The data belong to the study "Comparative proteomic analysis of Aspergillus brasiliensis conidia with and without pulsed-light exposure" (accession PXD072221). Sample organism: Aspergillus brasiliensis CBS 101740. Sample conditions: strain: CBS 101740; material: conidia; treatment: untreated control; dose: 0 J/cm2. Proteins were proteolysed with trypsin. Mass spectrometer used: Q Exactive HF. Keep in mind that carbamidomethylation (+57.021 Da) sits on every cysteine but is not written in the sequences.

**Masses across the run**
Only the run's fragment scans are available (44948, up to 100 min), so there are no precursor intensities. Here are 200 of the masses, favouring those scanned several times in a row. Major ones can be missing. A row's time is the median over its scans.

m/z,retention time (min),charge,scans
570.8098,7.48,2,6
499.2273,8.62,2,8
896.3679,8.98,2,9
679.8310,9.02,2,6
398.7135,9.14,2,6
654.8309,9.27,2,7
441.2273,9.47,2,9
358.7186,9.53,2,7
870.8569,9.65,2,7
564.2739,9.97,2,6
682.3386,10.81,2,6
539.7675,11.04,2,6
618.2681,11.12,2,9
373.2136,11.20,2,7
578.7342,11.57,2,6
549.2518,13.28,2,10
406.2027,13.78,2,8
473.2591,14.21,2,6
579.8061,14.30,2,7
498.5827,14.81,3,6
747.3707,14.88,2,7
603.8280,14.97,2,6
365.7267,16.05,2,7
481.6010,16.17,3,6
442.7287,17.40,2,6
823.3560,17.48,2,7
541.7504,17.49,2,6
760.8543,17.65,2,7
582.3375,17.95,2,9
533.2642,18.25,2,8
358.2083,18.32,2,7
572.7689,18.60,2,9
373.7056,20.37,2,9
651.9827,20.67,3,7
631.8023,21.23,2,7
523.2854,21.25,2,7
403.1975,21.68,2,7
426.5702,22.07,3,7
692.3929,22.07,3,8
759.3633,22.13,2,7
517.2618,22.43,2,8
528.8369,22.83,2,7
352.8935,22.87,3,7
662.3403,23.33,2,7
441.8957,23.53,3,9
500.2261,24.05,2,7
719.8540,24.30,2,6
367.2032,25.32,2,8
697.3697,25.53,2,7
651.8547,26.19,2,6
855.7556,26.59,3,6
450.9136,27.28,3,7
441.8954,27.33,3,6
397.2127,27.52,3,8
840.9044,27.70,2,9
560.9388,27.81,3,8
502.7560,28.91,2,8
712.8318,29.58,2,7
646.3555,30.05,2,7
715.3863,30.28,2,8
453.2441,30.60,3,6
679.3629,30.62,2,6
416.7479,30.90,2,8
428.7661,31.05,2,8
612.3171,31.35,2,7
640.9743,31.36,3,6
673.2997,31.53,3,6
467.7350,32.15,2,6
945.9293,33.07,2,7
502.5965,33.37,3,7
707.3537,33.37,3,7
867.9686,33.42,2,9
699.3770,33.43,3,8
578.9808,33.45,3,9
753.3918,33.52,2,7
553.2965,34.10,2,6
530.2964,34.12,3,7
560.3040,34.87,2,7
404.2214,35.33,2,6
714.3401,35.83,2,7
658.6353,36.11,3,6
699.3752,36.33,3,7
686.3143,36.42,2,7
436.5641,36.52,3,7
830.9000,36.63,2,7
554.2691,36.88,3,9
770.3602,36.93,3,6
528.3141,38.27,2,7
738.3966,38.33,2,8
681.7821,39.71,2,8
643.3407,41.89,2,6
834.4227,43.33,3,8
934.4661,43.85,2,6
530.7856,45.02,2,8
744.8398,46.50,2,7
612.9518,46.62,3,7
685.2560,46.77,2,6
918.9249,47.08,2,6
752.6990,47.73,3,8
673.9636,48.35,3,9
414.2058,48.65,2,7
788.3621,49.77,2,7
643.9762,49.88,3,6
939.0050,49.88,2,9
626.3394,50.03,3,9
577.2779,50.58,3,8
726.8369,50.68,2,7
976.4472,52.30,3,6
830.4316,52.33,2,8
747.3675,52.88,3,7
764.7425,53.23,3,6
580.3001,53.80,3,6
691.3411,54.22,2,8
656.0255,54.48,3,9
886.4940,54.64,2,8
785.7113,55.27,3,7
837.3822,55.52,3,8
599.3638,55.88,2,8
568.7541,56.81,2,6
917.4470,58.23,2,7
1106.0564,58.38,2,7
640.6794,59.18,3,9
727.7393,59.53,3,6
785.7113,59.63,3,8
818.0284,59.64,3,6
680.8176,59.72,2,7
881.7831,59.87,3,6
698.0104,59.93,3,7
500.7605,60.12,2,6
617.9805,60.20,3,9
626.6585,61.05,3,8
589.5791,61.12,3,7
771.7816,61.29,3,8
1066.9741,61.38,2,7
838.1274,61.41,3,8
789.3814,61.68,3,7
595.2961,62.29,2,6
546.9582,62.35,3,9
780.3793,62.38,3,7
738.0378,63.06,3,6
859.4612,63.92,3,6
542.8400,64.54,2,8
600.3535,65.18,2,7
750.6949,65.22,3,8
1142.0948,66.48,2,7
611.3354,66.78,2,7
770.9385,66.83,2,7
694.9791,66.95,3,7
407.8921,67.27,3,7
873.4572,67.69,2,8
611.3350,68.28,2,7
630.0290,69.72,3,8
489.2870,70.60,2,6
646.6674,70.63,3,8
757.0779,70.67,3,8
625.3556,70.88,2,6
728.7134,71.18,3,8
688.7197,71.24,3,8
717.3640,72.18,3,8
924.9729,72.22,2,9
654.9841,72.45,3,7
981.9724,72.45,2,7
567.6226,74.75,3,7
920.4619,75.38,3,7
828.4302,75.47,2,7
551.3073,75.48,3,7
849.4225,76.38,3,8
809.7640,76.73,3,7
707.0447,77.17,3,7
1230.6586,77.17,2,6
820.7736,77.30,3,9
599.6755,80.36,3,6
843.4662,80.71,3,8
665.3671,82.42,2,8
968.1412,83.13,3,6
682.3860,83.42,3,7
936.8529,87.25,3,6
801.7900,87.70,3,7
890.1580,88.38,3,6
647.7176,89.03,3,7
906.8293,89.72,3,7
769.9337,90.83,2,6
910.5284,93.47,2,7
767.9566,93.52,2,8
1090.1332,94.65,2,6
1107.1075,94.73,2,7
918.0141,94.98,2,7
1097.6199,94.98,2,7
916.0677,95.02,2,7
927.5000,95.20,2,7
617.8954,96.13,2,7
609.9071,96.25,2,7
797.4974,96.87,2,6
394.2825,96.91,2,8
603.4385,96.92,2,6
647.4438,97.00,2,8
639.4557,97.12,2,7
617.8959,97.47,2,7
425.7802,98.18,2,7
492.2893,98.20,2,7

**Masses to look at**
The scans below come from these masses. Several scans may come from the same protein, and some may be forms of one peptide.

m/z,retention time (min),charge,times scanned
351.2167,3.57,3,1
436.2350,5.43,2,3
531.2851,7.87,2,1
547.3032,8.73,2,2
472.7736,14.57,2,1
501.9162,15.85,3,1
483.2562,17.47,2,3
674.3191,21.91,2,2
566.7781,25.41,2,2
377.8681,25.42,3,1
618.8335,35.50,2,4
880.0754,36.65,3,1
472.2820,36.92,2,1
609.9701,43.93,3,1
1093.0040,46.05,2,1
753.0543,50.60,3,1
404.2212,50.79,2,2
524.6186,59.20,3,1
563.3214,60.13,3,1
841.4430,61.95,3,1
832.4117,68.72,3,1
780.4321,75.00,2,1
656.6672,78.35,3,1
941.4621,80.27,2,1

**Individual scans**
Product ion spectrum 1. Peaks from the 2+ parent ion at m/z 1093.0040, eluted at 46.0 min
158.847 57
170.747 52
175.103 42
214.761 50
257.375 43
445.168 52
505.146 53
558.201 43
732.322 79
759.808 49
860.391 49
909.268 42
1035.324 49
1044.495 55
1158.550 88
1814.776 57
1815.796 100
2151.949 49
Peak identities: y8 = 732.322; y9 +Q = 860.391; y11 +AI = 1044.495; y12 +N = 1158.550; internal PSEED = 558.201
ID: ELQPSEEDVNAIQGAGADEGR
Confidence in the match: possible, 60%
Protein: Bactericidal permeability-increasing protein (ASPBRDRAFT_136066, A0A1L9U708), if the peptide is right

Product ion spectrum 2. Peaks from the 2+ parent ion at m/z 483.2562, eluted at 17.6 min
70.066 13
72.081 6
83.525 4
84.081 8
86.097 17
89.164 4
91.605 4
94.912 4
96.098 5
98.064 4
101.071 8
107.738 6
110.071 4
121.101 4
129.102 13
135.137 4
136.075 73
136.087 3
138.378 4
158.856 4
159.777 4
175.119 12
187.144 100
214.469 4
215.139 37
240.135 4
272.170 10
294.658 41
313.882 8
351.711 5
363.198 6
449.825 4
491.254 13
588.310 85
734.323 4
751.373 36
Peak identities: y1 +R = 175.119; y3 +TS = 363.198; y4 +Q = 491.254; y5 +P = 588.310; y5^2+ = 294.658; y6 +Y = 751.373; b2 +TL = 215.139; a2 = 187.144; Imm-P = 70.066; Imm-L/I = 86.097; Imm-Q = 101.071; Imm-Y = 136.075
ID: TLYPQTSR
Confidence in the match: confident, 99%
Protein: Large ribosomal subunit protein uL3 (ASPBRDRAFT_192519, A0A1L9UXM0)

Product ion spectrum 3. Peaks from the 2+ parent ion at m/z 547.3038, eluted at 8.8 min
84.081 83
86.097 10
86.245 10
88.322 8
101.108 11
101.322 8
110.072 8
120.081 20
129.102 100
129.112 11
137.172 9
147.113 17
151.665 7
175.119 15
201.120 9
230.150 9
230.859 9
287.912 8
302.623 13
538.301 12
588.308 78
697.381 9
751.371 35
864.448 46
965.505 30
Relative to scan 2, the neutral mass is about 128.10 Da heavier. Recurring here: that scan's y1, y5 and y6.
Peak identities: y1 +R = 175.119; y5 = 588.308; y6 +Y = 751.371; y7 +L = 864.448; y8 +T = 965.505; b2 +KT = 230.150; a1 = 101.108; p-18^2+ = 538.301; Imm-K-17 = 84.081; Imm-L/I = 86.097; Imm-R = 129.112
ID: KTLYPQTSR
Confidence in the match: confident, 99%
Protein: Large ribosomal subunit protein uL3 (ASPBRDRAFT_192519, A0A1L9UXM0)

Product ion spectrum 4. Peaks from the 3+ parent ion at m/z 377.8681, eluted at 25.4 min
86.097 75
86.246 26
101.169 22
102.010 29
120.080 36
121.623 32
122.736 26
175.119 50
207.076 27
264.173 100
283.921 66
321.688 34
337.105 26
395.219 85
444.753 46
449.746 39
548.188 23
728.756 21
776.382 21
Peak identities: y1 +R = 175.119; y4^2+ +VPR = 264.173; y5^2+ +D = 321.688; y6^2+ +F = 395.219; y7^2+ +V = 444.753; Imm-F = 120.080
ID: NEVFDVPRR
Confidence in the match: confident, 99%
Protein: Bactericidal permeability-increasing protein (ASPBRDRAFT_136066, A0A1L9U708)

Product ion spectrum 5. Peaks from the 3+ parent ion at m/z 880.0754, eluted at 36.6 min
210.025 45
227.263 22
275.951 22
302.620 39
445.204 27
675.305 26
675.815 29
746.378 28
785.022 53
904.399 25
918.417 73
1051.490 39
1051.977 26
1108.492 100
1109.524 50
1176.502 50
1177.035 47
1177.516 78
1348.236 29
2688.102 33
Peak identities: y7 = 746.378; y9 +GD = 918.417; y11 +EE = 1176.502; y21^2+ = 1108.492; y22^2+ +H = 1177.035; y22^3+ = 785.022; b12^2+ = 675.305
ID: VWHDEASRAPEAIEEGDESQGLGR
Confidence in the match: probable, 90%
Protein: Bactericidal permeability-increasing protein (ASPBRDRAFT_136066, A0A1L9U708)

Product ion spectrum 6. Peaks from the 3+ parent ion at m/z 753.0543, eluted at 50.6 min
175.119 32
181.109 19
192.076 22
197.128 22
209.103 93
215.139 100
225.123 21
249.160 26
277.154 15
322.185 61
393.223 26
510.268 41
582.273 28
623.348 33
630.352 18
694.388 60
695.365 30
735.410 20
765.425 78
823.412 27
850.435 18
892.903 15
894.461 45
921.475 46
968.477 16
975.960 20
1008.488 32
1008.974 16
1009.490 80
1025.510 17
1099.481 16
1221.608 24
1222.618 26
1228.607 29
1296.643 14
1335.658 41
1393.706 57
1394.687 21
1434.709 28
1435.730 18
Peak identities: y1 +R = 175.119; y3 +FA = 393.223; y6 +KVD = 735.410; y7 +D = 850.435; y8 +A = 921.475; y12 = 1221.608; y13 +N = 1335.658; y14 +V = 1434.709; y18^2+ = 968.477; b2 +AH = 209.103; b3 +L = 322.185; b5 +ME = 582.273; b7 +IQ = 823.412; y17-17^2+ = 894.461; a2 = 181.109; y12 iso1 = 1222.618
ID: AHLMEIQVNGGSVADKVDFAR
Confidence in the match: confident, 99%
Protein: Large ribosomal subunit protein uL3 (ASPBRDRAFT_192519, A0A1L9UXM0)
Probable second peptide in the scan: EIGSSM[Oxidation]DKPSSINEAAITSFR, charge 3, m/z 752.70; its peaks: y4 = 510.268; y5 = 623.348; y6 = 694.388; y7 = 765.425

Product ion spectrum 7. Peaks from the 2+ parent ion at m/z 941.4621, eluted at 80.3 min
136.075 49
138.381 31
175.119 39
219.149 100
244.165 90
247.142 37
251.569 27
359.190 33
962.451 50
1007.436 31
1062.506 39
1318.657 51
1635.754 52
Peak identities: y2 +PK = 244.165; y3 +D = 359.190; y8 = 962.451; y12 = 1318.657; y15 +SET = 1635.754; b2 +FV = 247.142; a2 = 219.149
ID: FVSETGSLVEEMLTDPK
Confidence in the match: probable, 90%
Protein: Bactericidal permeability-increasing protein (ASPBRDRAFT_136066, A0A1L9U708)

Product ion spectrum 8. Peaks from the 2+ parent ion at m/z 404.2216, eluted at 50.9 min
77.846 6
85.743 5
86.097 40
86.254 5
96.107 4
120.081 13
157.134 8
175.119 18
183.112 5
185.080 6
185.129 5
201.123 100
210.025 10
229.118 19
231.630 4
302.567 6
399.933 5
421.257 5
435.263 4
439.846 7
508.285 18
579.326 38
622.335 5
Peak identities: y1 +R = 175.119; y3 +FV = 421.257; y4 +S = 508.285; y5 +A = 579.326; b2 +DL = 229.118; a2 = 201.123; internal LA-28 = 157.134; internal LA = 185.129; Imm-L/I = 86.097; Imm-F = 120.081
ID: DLASFVR
Confidence in the match: likely, 75%
Protein: Bactericidal permeability-increasing protein (ASPBRDRAFT_136066, A0A1L9U708), if the peptide is right

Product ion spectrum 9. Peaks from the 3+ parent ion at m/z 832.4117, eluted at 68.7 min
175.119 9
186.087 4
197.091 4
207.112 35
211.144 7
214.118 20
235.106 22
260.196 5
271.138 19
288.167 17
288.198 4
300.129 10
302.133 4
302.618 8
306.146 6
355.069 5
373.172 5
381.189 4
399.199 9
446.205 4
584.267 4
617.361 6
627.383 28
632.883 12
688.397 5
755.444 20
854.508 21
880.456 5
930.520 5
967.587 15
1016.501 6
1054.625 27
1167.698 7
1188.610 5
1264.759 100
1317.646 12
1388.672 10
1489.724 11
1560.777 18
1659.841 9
Peak identities: y2 +LK = 260.196; y5 +NKD = 617.361; y8 +VDV = 930.520; y10 +EE = 1188.610; y11 +E = 1317.646; y12 +A = 1388.672; y13 +T = 1489.724; y14 +A = 1560.777; y15 +V = 1659.841; y19^2+ = 1016.501; b2 +AY = 235.106; b3 +A = 306.146; b5-18 = 446.205; a2 = 207.112; internal SDV = 302.133; internal ASDV = 373.172
ID: AYASAASDVVATAEEEVDVNKDLK
Confidence in the match: confident, 99%
Protein: Bactericidal permeability-increasing protein (ASPBRDRAFT_136066, A0A1L9U708)
Probable second peptide in the scan: VNGQPLSLVQPEILR, charge 2, m/z 831.98; its peaks: y1 = 175.119; b2 = 214.118; b3 = 271.138; b4 = 399.199; y5 = 627.383; y7 = 854.508; y8 = 967.587; y9 = 1054.625; y10 = 1167.698; y11 = 1264.759

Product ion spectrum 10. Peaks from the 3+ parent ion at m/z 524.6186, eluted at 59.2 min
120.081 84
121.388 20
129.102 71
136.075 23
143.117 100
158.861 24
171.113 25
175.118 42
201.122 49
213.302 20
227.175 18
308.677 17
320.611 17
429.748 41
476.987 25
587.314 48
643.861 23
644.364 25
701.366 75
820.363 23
Peak identities: y1 +R = 175.118; y5^2+ = 308.677; y7^2+ +IE = 429.748; y10^2+ +SLD = 587.314; y11^2+ +I = 643.861; y12^2+ +D = 701.366; b2 +GI = 171.113; a2 = 143.117; internal IS = 201.122; y11^2+ iso1 = 644.364
ID: GIDISLDIEVGRER
Confidence in the match: probable, 90%
Protein: Bactericidal permeability-increasing protein (ASPBRDRAFT_136066, A0A1L9U708)

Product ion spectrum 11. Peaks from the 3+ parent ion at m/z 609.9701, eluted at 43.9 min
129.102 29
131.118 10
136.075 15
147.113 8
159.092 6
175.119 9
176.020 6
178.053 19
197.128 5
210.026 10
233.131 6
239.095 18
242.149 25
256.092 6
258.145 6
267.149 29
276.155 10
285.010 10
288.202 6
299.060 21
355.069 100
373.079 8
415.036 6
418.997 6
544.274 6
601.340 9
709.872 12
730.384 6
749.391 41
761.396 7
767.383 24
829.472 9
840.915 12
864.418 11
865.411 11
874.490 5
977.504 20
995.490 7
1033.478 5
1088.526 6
Peak identities: y1 +K = 147.113; y2 +E = 276.155; y6 = 761.396; y7 +I = 874.490; y12^2+ = 709.872; y13^2+ +D = 767.383; y14^2+ +F = 840.915; y1-18 = 129.102; y2-18 = 258.145; a2 = 267.149
ID: FFDSAEEKIDELKEK
Confidence in the match: confident, 99%
Protein: Bactericidal permeability-increasing protein (ASPBRDRAFT_136066, A0A1L9U708)

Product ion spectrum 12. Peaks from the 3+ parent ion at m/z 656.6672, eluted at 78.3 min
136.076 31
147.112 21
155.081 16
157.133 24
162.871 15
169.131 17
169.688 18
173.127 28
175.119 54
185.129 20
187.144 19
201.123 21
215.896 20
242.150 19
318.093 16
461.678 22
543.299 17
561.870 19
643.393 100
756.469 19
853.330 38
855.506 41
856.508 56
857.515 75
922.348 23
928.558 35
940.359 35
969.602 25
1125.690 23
Peak identities: y1 +R = 175.119; y6 = 643.393; y7 +L = 756.469; y8 +T = 857.515; y9 +A = 928.558; b7 = 853.330; b8 +S = 940.359; b8-18 = 922.348; b8-18^2+ = 461.678; internal QL = 242.150; Imm-Y = 136.076
ID: DRSDYTDSVATLGQLLGR selected as M+1
Confidence in the match: probable, 90%
Protein: Bactericidal permeability-increasing protein (ASPBRDRAFT_136066, A0A1L9U708)

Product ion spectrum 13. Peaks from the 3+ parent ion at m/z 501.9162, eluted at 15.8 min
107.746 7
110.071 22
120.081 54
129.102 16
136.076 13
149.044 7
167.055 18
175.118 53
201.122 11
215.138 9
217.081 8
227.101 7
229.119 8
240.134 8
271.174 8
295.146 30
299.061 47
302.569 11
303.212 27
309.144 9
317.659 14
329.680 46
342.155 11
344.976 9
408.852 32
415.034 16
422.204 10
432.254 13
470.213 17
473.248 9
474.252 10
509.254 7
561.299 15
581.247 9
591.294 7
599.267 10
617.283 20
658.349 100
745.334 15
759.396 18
Peak identities: y1 +R = 175.118; y2 +K = 303.212; y3 +E = 432.254; y4 +E = 561.299; y5 +P = 658.349; y5^2+ = 329.680; y6 +T = 759.396; b3 +FGH = 342.155; b5 +GA = 470.213; b6 +F = 617.283; b6^2+ = 309.144; b7 +Q = 745.334; y8-17^2+ = 509.254; b6-18 = 599.267; internal PE = 227.101; Imm-H = 110.071; Imm-F = 120.081
ID: FGHGAFQTPEEKR
Confidence in the match: confident, 99%
Protein: Large ribosomal subunit protein uL3 (ASPBRDRAFT_192519, A0A1L9UXM0)

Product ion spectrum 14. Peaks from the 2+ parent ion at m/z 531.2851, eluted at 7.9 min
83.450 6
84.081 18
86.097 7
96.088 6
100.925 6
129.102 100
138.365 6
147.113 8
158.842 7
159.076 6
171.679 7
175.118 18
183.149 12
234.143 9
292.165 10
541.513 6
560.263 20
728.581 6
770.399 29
Peak identities: y1 +K = 147.113; y2 +S = 234.143; y6 = 560.263; y8 +PI = 770.399; b2 +YK = 292.165; y1-18 = 129.102; Imm-K-17 = 84.081; Imm-L/I = 86.097
ID: YKPIGGPDSK
Confidence in the match: probable, 90%
Protein: Hypervirulence associated protein TUDOR domain-containing protein (ASPBRDRAFT_391020, A0A1L9UWG1)

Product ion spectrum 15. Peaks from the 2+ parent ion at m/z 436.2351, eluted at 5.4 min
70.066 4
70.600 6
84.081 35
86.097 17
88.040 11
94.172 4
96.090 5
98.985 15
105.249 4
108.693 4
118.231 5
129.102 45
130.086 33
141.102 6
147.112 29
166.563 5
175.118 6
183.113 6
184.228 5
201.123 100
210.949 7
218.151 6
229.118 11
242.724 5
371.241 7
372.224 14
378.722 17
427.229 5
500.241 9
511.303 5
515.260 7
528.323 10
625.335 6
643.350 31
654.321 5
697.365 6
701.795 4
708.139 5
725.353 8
Peak identities: y1 +K = 147.112; y2 +A = 218.151; y4 +PG = 372.224; y5 +R = 528.323; y6 +D = 643.350; y7^2+ +L = 378.722; b2 +DL = 229.118; b4 +DR = 500.241; b6 +PG = 654.321; b7 +A = 725.353; y1-18 = 129.102; y1-17 = 130.086; y5-17 = 511.303; y6-18 = 625.335; a1 = 88.040; a2 = 201.123; a7 = 697.365; p-18^2+ = 427.229; Imm-P = 70.066; Imm-K-17 = 84.081; Imm-L/I = 86.097
ID: DLDRPGAK
Confidence in the match: confident, 99%
Protein: Large ribosomal subunit protein uL3 (ASPBRDRAFT_192519, A0A1L9UXM0)

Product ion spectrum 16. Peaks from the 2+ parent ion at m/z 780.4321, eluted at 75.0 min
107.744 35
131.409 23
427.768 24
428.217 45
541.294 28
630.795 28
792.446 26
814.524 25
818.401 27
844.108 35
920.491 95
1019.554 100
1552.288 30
Peak identities: y7 = 792.446; y8 +Q = 920.491; y9 +V = 1019.554; b4 = 428.217; b5 +I = 541.294
ID: IAENIVQAAFTLNR
Confidence in the match: probable, 90%
Protein: Bactericidal permeability-increasing protein (ASPBRDRAFT_136066, A0A1L9U708)

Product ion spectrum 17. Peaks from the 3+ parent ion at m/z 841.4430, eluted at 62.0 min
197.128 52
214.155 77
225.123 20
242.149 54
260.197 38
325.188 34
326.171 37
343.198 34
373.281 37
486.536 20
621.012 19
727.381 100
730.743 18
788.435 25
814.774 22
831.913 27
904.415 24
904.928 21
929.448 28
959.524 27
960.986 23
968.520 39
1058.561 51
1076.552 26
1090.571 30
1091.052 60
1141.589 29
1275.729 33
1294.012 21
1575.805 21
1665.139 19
Peak identities: y2 +LK = 260.197; y3 +L = 373.281; y11 = 1275.729; y13^2+ +HY = 788.435; y17^2+ = 968.520; y19^2+ +PM[Oxidation] = 1090.571; y19^3+ = 727.381; b2 +QI = 242.149; b3 +T = 343.198; y19-64^2+ = 1058.561; b2-17 = 225.123; b3-18 = 325.188; b3-17 = 326.171; b9-18 = 929.448; a2 = 214.155
ID: QITPM[Oxidation]GGFVHYGEVKNDFILLK
Confidence in the match: probable, 90%
Protein: Large ribosomal subunit protein uL3 (ASPBRDRAFT_192519, A0A1L9UXM0)

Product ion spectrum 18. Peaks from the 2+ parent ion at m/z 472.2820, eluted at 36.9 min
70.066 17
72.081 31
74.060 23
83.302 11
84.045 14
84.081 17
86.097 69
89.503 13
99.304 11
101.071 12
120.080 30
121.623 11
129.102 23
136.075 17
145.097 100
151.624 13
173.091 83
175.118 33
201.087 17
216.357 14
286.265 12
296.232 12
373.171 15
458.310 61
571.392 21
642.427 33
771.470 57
Peak identities: y1 +R = 175.118; y4 +GII = 458.310; y5 +I = 571.392; y6 +A = 642.427; y7 +E = 771.470; b2 +TA = 173.091; b4 +EA = 373.171; a1 = 74.060; a2 = 145.097; internal AE = 201.087; Imm-E-18 = 84.045; Imm-L/I = 86.097
ID: TAEAIGIIR
Confidence in the match: confident, 99%
Protein: Hypervirulence associated protein TUDOR domain-containing protein (ASPBRDRAFT_391020, A0A1L9UWG1)

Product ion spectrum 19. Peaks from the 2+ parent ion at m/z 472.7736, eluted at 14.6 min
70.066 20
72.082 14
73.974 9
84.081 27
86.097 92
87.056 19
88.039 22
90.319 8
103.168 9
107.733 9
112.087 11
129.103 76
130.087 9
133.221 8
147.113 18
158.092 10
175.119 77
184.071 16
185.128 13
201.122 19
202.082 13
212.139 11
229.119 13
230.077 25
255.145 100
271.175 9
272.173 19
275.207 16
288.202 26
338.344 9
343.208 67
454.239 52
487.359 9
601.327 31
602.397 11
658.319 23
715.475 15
Peak identities: y1 +K = 147.113; y2 +K = 275.207; y4 +IV = 487.359; y5 +D = 602.397; y6 +I = 715.475; b2 +ND = 230.077; y1-18 = 129.103; y1-17 = 130.087; a1 = 87.056; a2 = 202.082; Imm-V = 72.082; Imm-K-17 = 84.081; Imm-L/I = 86.097; Imm-D = 88.039
ID: NDIDIVKK
Confidence in the match: probable, 90%
Protein: Bactericidal permeability-increasing protein (ASPBRDRAFT_136066, A0A1L9U708)

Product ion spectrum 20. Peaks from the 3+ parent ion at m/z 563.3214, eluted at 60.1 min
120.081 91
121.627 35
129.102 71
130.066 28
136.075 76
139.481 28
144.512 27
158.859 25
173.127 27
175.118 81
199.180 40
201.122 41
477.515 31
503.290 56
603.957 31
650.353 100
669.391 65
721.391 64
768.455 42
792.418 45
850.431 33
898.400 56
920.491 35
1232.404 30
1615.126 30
Peak identities: y1 +R = 175.118; y4 +TLN = 503.290; y5 +F = 650.353; y6 +A = 721.391; y7 +A = 792.418; y8 +Q = 920.491; b6 = 669.391; b7 +V = 768.455; Imm-F = 120.081
ID: KIAENIVQAAFTLNR
Confidence in the match: probable, 90%
Protein: Bactericidal permeability-increasing protein (ASPBRDRAFT_136066, A0A1L9U708)

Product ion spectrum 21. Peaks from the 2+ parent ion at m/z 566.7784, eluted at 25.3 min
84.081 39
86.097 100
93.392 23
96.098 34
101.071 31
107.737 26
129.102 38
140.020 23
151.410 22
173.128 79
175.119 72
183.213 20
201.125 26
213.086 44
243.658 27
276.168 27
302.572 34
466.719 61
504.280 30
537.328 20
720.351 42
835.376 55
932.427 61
Peak identities: y1 +R = 175.119; y2 +T = 276.168; y4 +VE = 504.280; y6 +TD = 720.351; y7 +D = 835.376; y8 +P = 932.427; y8^2+ = 466.719; b2 +SL = 201.125; a2 = 173.128; internal PD = 213.086; Imm-L/I = 86.097
ID: SLPDTDVETR
Confidence in the match: confident, 99%
Protein: Bactericidal permeability-increasing protein (ASPBRDRAFT_136066, A0A1L9U708)

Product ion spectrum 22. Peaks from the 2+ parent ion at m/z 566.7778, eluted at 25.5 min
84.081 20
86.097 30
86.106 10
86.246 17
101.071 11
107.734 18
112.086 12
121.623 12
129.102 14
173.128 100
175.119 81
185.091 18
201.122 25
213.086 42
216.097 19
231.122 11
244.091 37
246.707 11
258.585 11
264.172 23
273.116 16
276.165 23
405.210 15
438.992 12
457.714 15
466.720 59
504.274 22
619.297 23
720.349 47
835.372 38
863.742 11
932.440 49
The same precursor as scan 21 and at about the same time. Recurring here: scan 21's b2, y1, y2, y4, y6, y7, y8 and y8^2+.
Peak identities: y1 +R = 175.119; y2 +T = 276.165; y3 +E = 405.210; y4 +V = 504.274; y5 +D = 619.297; y6 +T = 720.349; y7 +D = 835.372; y8 +P = 932.440; y8^2+ = 466.720; b2 +SL = 201.122; y8-18^2+ = 457.714; a2 = 173.128; internal PD-28 = 185.091; internal PD = 213.086; Imm-L/I = 86.097; Imm-R-17 = 112.086
ID: SLPDTDVETR
Confidence in the match: confident, 99%
Protein: Bactericidal permeability-increasing protein (ASPBRDRAFT_136066, A0A1L9U708)

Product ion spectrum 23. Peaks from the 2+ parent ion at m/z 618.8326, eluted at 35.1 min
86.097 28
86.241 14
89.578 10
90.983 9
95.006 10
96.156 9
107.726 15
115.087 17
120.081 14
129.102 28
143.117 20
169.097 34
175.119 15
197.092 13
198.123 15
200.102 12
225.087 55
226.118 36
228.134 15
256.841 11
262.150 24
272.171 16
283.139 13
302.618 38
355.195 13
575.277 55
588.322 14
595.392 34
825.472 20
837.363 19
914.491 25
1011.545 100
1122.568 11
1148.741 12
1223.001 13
Peak identities: y1 +R = 175.119; y2 +P = 272.171; y5 +PLL = 595.392; y9 = 1011.545; b2 +PQ = 226.118; b3 +G = 283.139; y10-17 = 1122.568; a2 = 198.123; Imm-L/I = 86.097
ID: PQGETEPLLPR
Confidence in the match: confident, 99%
Protein: Bactericidal permeability-increasing protein (ASPBRDRAFT_136066, A0A1L9U708)

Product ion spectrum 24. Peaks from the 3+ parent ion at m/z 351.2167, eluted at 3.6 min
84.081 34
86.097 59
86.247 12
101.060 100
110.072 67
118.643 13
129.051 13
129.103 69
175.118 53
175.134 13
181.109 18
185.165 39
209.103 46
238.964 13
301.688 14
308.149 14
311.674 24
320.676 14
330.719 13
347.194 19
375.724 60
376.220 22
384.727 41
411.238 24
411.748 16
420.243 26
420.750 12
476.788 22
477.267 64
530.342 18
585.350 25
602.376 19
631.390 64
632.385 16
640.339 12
Peak identities: y4 = 530.342; y5 +T = 631.390; y6^2+ +H = 384.727; y7^2+ +A = 420.243; y8^2+ +L = 476.788; y1-18 = 129.103; y6-18^2+ = 375.724; y6-17^2+ = 376.220; y7-18^2+ = 411.238; a2 = 185.165; internal AH-28 = 181.109; internal AH = 209.103; Imm-K-17 = 84.081; Imm-L/I = 86.097; Imm-H = 110.072
ID: VLAHTQVRK
Confidence in the match: confident, 99%
Protein: Large ribosomal subunit protein uL3 (ASPBRDRAFT_192519, A0A1L9UXM0)

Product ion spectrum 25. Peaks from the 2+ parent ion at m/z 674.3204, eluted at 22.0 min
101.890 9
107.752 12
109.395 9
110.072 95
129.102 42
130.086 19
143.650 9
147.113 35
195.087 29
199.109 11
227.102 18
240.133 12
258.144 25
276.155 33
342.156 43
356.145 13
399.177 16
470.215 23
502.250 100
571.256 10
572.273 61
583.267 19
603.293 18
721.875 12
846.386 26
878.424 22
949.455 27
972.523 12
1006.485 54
Relative to scan 13, the neutral mass is about 156.10 Da lighter. The peaks in common include that scan's b3 and b5. Shifted by that mass: scan 13's y2 to 147.113 (y1 here), y3 to 276.155 (y2 here), y5 to 502.250 (y4 here), y6 to 603.293 (y5 here).
Peak identities: y1 +K = 147.113; y2 +E = 276.155; y4 +PE = 502.250; y5 +T = 603.293; y7 +FQ = 878.424; y8 +A = 949.455; y9 +G = 1006.485; y10^2+ +H = 572.273; b3 +FGH = 342.156; b4 +G = 399.177; b5 +A = 470.215; b8 +FQT = 846.386; y1-18 = 129.102; y1-17 = 130.086; y2-18 = 258.144; internal GH = 195.087; internal TP = 199.109; internal PE = 227.102; internal PEE = 356.145; Imm-H = 110.072
ID: FGHGAFQTPEEK
Confidence in the match: confident, 99%
Protein: Large ribosomal subunit protein uL3 (ASPBRDRAFT_192519, A0A1L9UXM0)

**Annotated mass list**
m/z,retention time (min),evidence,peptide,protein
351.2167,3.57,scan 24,VLAHTQVRK,Large ribosomal subunit protein uL3 (A0A1L9UXM0)
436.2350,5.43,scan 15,DLDRPGAK,Large ribosomal subunit protein uL3 (A0A1L9UXM0)
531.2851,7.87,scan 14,YKPIGGPDSK,Hypervirulence associated protein TUDOR domain-containing protein (A0A1L9UWG1)
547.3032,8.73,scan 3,KTLYPQTSR,Large ribosomal subunit protein uL3 (A0A1L9UXM0)
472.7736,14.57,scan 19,NDIDIVKK,Bactericidal permeability-increasing protein (A0A1L9U708)
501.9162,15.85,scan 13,FGHGAFQTPEEKR,Large ribosomal subunit protein uL3 (A0A1L9UXM0)
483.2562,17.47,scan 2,TLYPQTSR,Large ribosomal subunit protein uL3 (A0A1L9UXM0)
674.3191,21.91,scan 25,FGHGAFQTPEEK,Large ribosomal subunit protein uL3 (A0A1L9UXM0)
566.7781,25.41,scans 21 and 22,SLPDTDVETR,Bactericidal permeability-increasing protein (A0A1L9U708)
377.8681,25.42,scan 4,NEVFDVPRR,Bactericidal permeability-increasing protein (A0A1L9U708)
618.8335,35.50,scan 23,PQGETEPLLPR,Bactericidal permeability-increasing protein (A0A1L9U708)
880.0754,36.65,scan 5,VWHDEASRAPEAIEEGDESQGLGR,Bactericidal permeability-increasing protein (A0A1L9U708)
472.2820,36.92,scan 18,TAEAIGIIR,Hypervirulence associated protein TUDOR domain-containing protein (A0A1L9UWG1)
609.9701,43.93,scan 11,FFDSAEEKIDELKEK,Bactericidal permeability-increasing protein (A0A1L9U708)
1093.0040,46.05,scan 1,ELQPSEEDVNAIQGAGADEGR (uncertain),"Bactericidal permeability-increasing protein (A0A1L9U708), if the peptide is right"
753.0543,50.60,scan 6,AHLMEIQVNGGSVADKVDFAR,Large ribosomal subunit protein uL3 (A0A1L9UXM0)
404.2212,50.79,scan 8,DLASFVR (uncertain),"Bactericidal permeability-increasing protein (A0A1L9U708), if the peptide is right"
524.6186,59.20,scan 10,GIDISLDIEVGRER,Bactericidal permeability-increasing protein (A0A1L9U708)
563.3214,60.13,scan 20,KIAENIVQAAFTLNR,Bactericidal permeability-increasing protein (A0A1L9U708)
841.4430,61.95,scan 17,QITPM[Oxidation]GGFVHYGEVKNDFILLK,Large ribosomal subunit protein uL3 (A0A1L9UXM0)
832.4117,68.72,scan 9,AYASAASDVVATAEEEVDVNKDLK,Bactericidal permeability-increasing protein (A0A1L9U708)
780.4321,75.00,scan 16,IAENIVQAAFTLNR,Bactericidal permeability-increasing protein (A0A1L9U708)
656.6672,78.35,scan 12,DRSDYTDSVATLGQLLGR selected as M+1,Bactericidal permeability-increasing protein (A0A1L9U708)
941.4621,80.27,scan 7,FVSETGSLVEEMLTDPK,Bactericidal permeability-increasing protein (A0A1L9U708)

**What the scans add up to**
- Scans 2, 3, 6, 13, 15, 17, 24 and 25: 8 peptides of Large ribosomal subunit protein uL3 (ASPBRDRAFT_192519, A0A1L9UXM0). These scans cover residues 84-91, 186-194, 202-222, 330-351, 366-374 and 391-403 of its 417 residues.
- Scans 4, 5, 7, 9, 10, 11, 12, 16, 19, 20, 21, 22 and 23: 12 peptides of Bactericidal permeability-increasing protein (ASPBRDRAFT_136066, A0A1L9U708). These scans cover residues 2-12, 260-277, 281-304, 346-377, 498-505, 560-573, 621-635, 668-677, 700-723 and 727-735 of its 735 residues. Scans 1 and 8 may belong here too.
- Scans 14 and 18: 2 peptides of Hypervirulence associated protein TUDOR domain-containing protein (ASPBRDRAFT_391020, A0A1L9UWG1). These scans cover residues 12-30 of its 76 residues.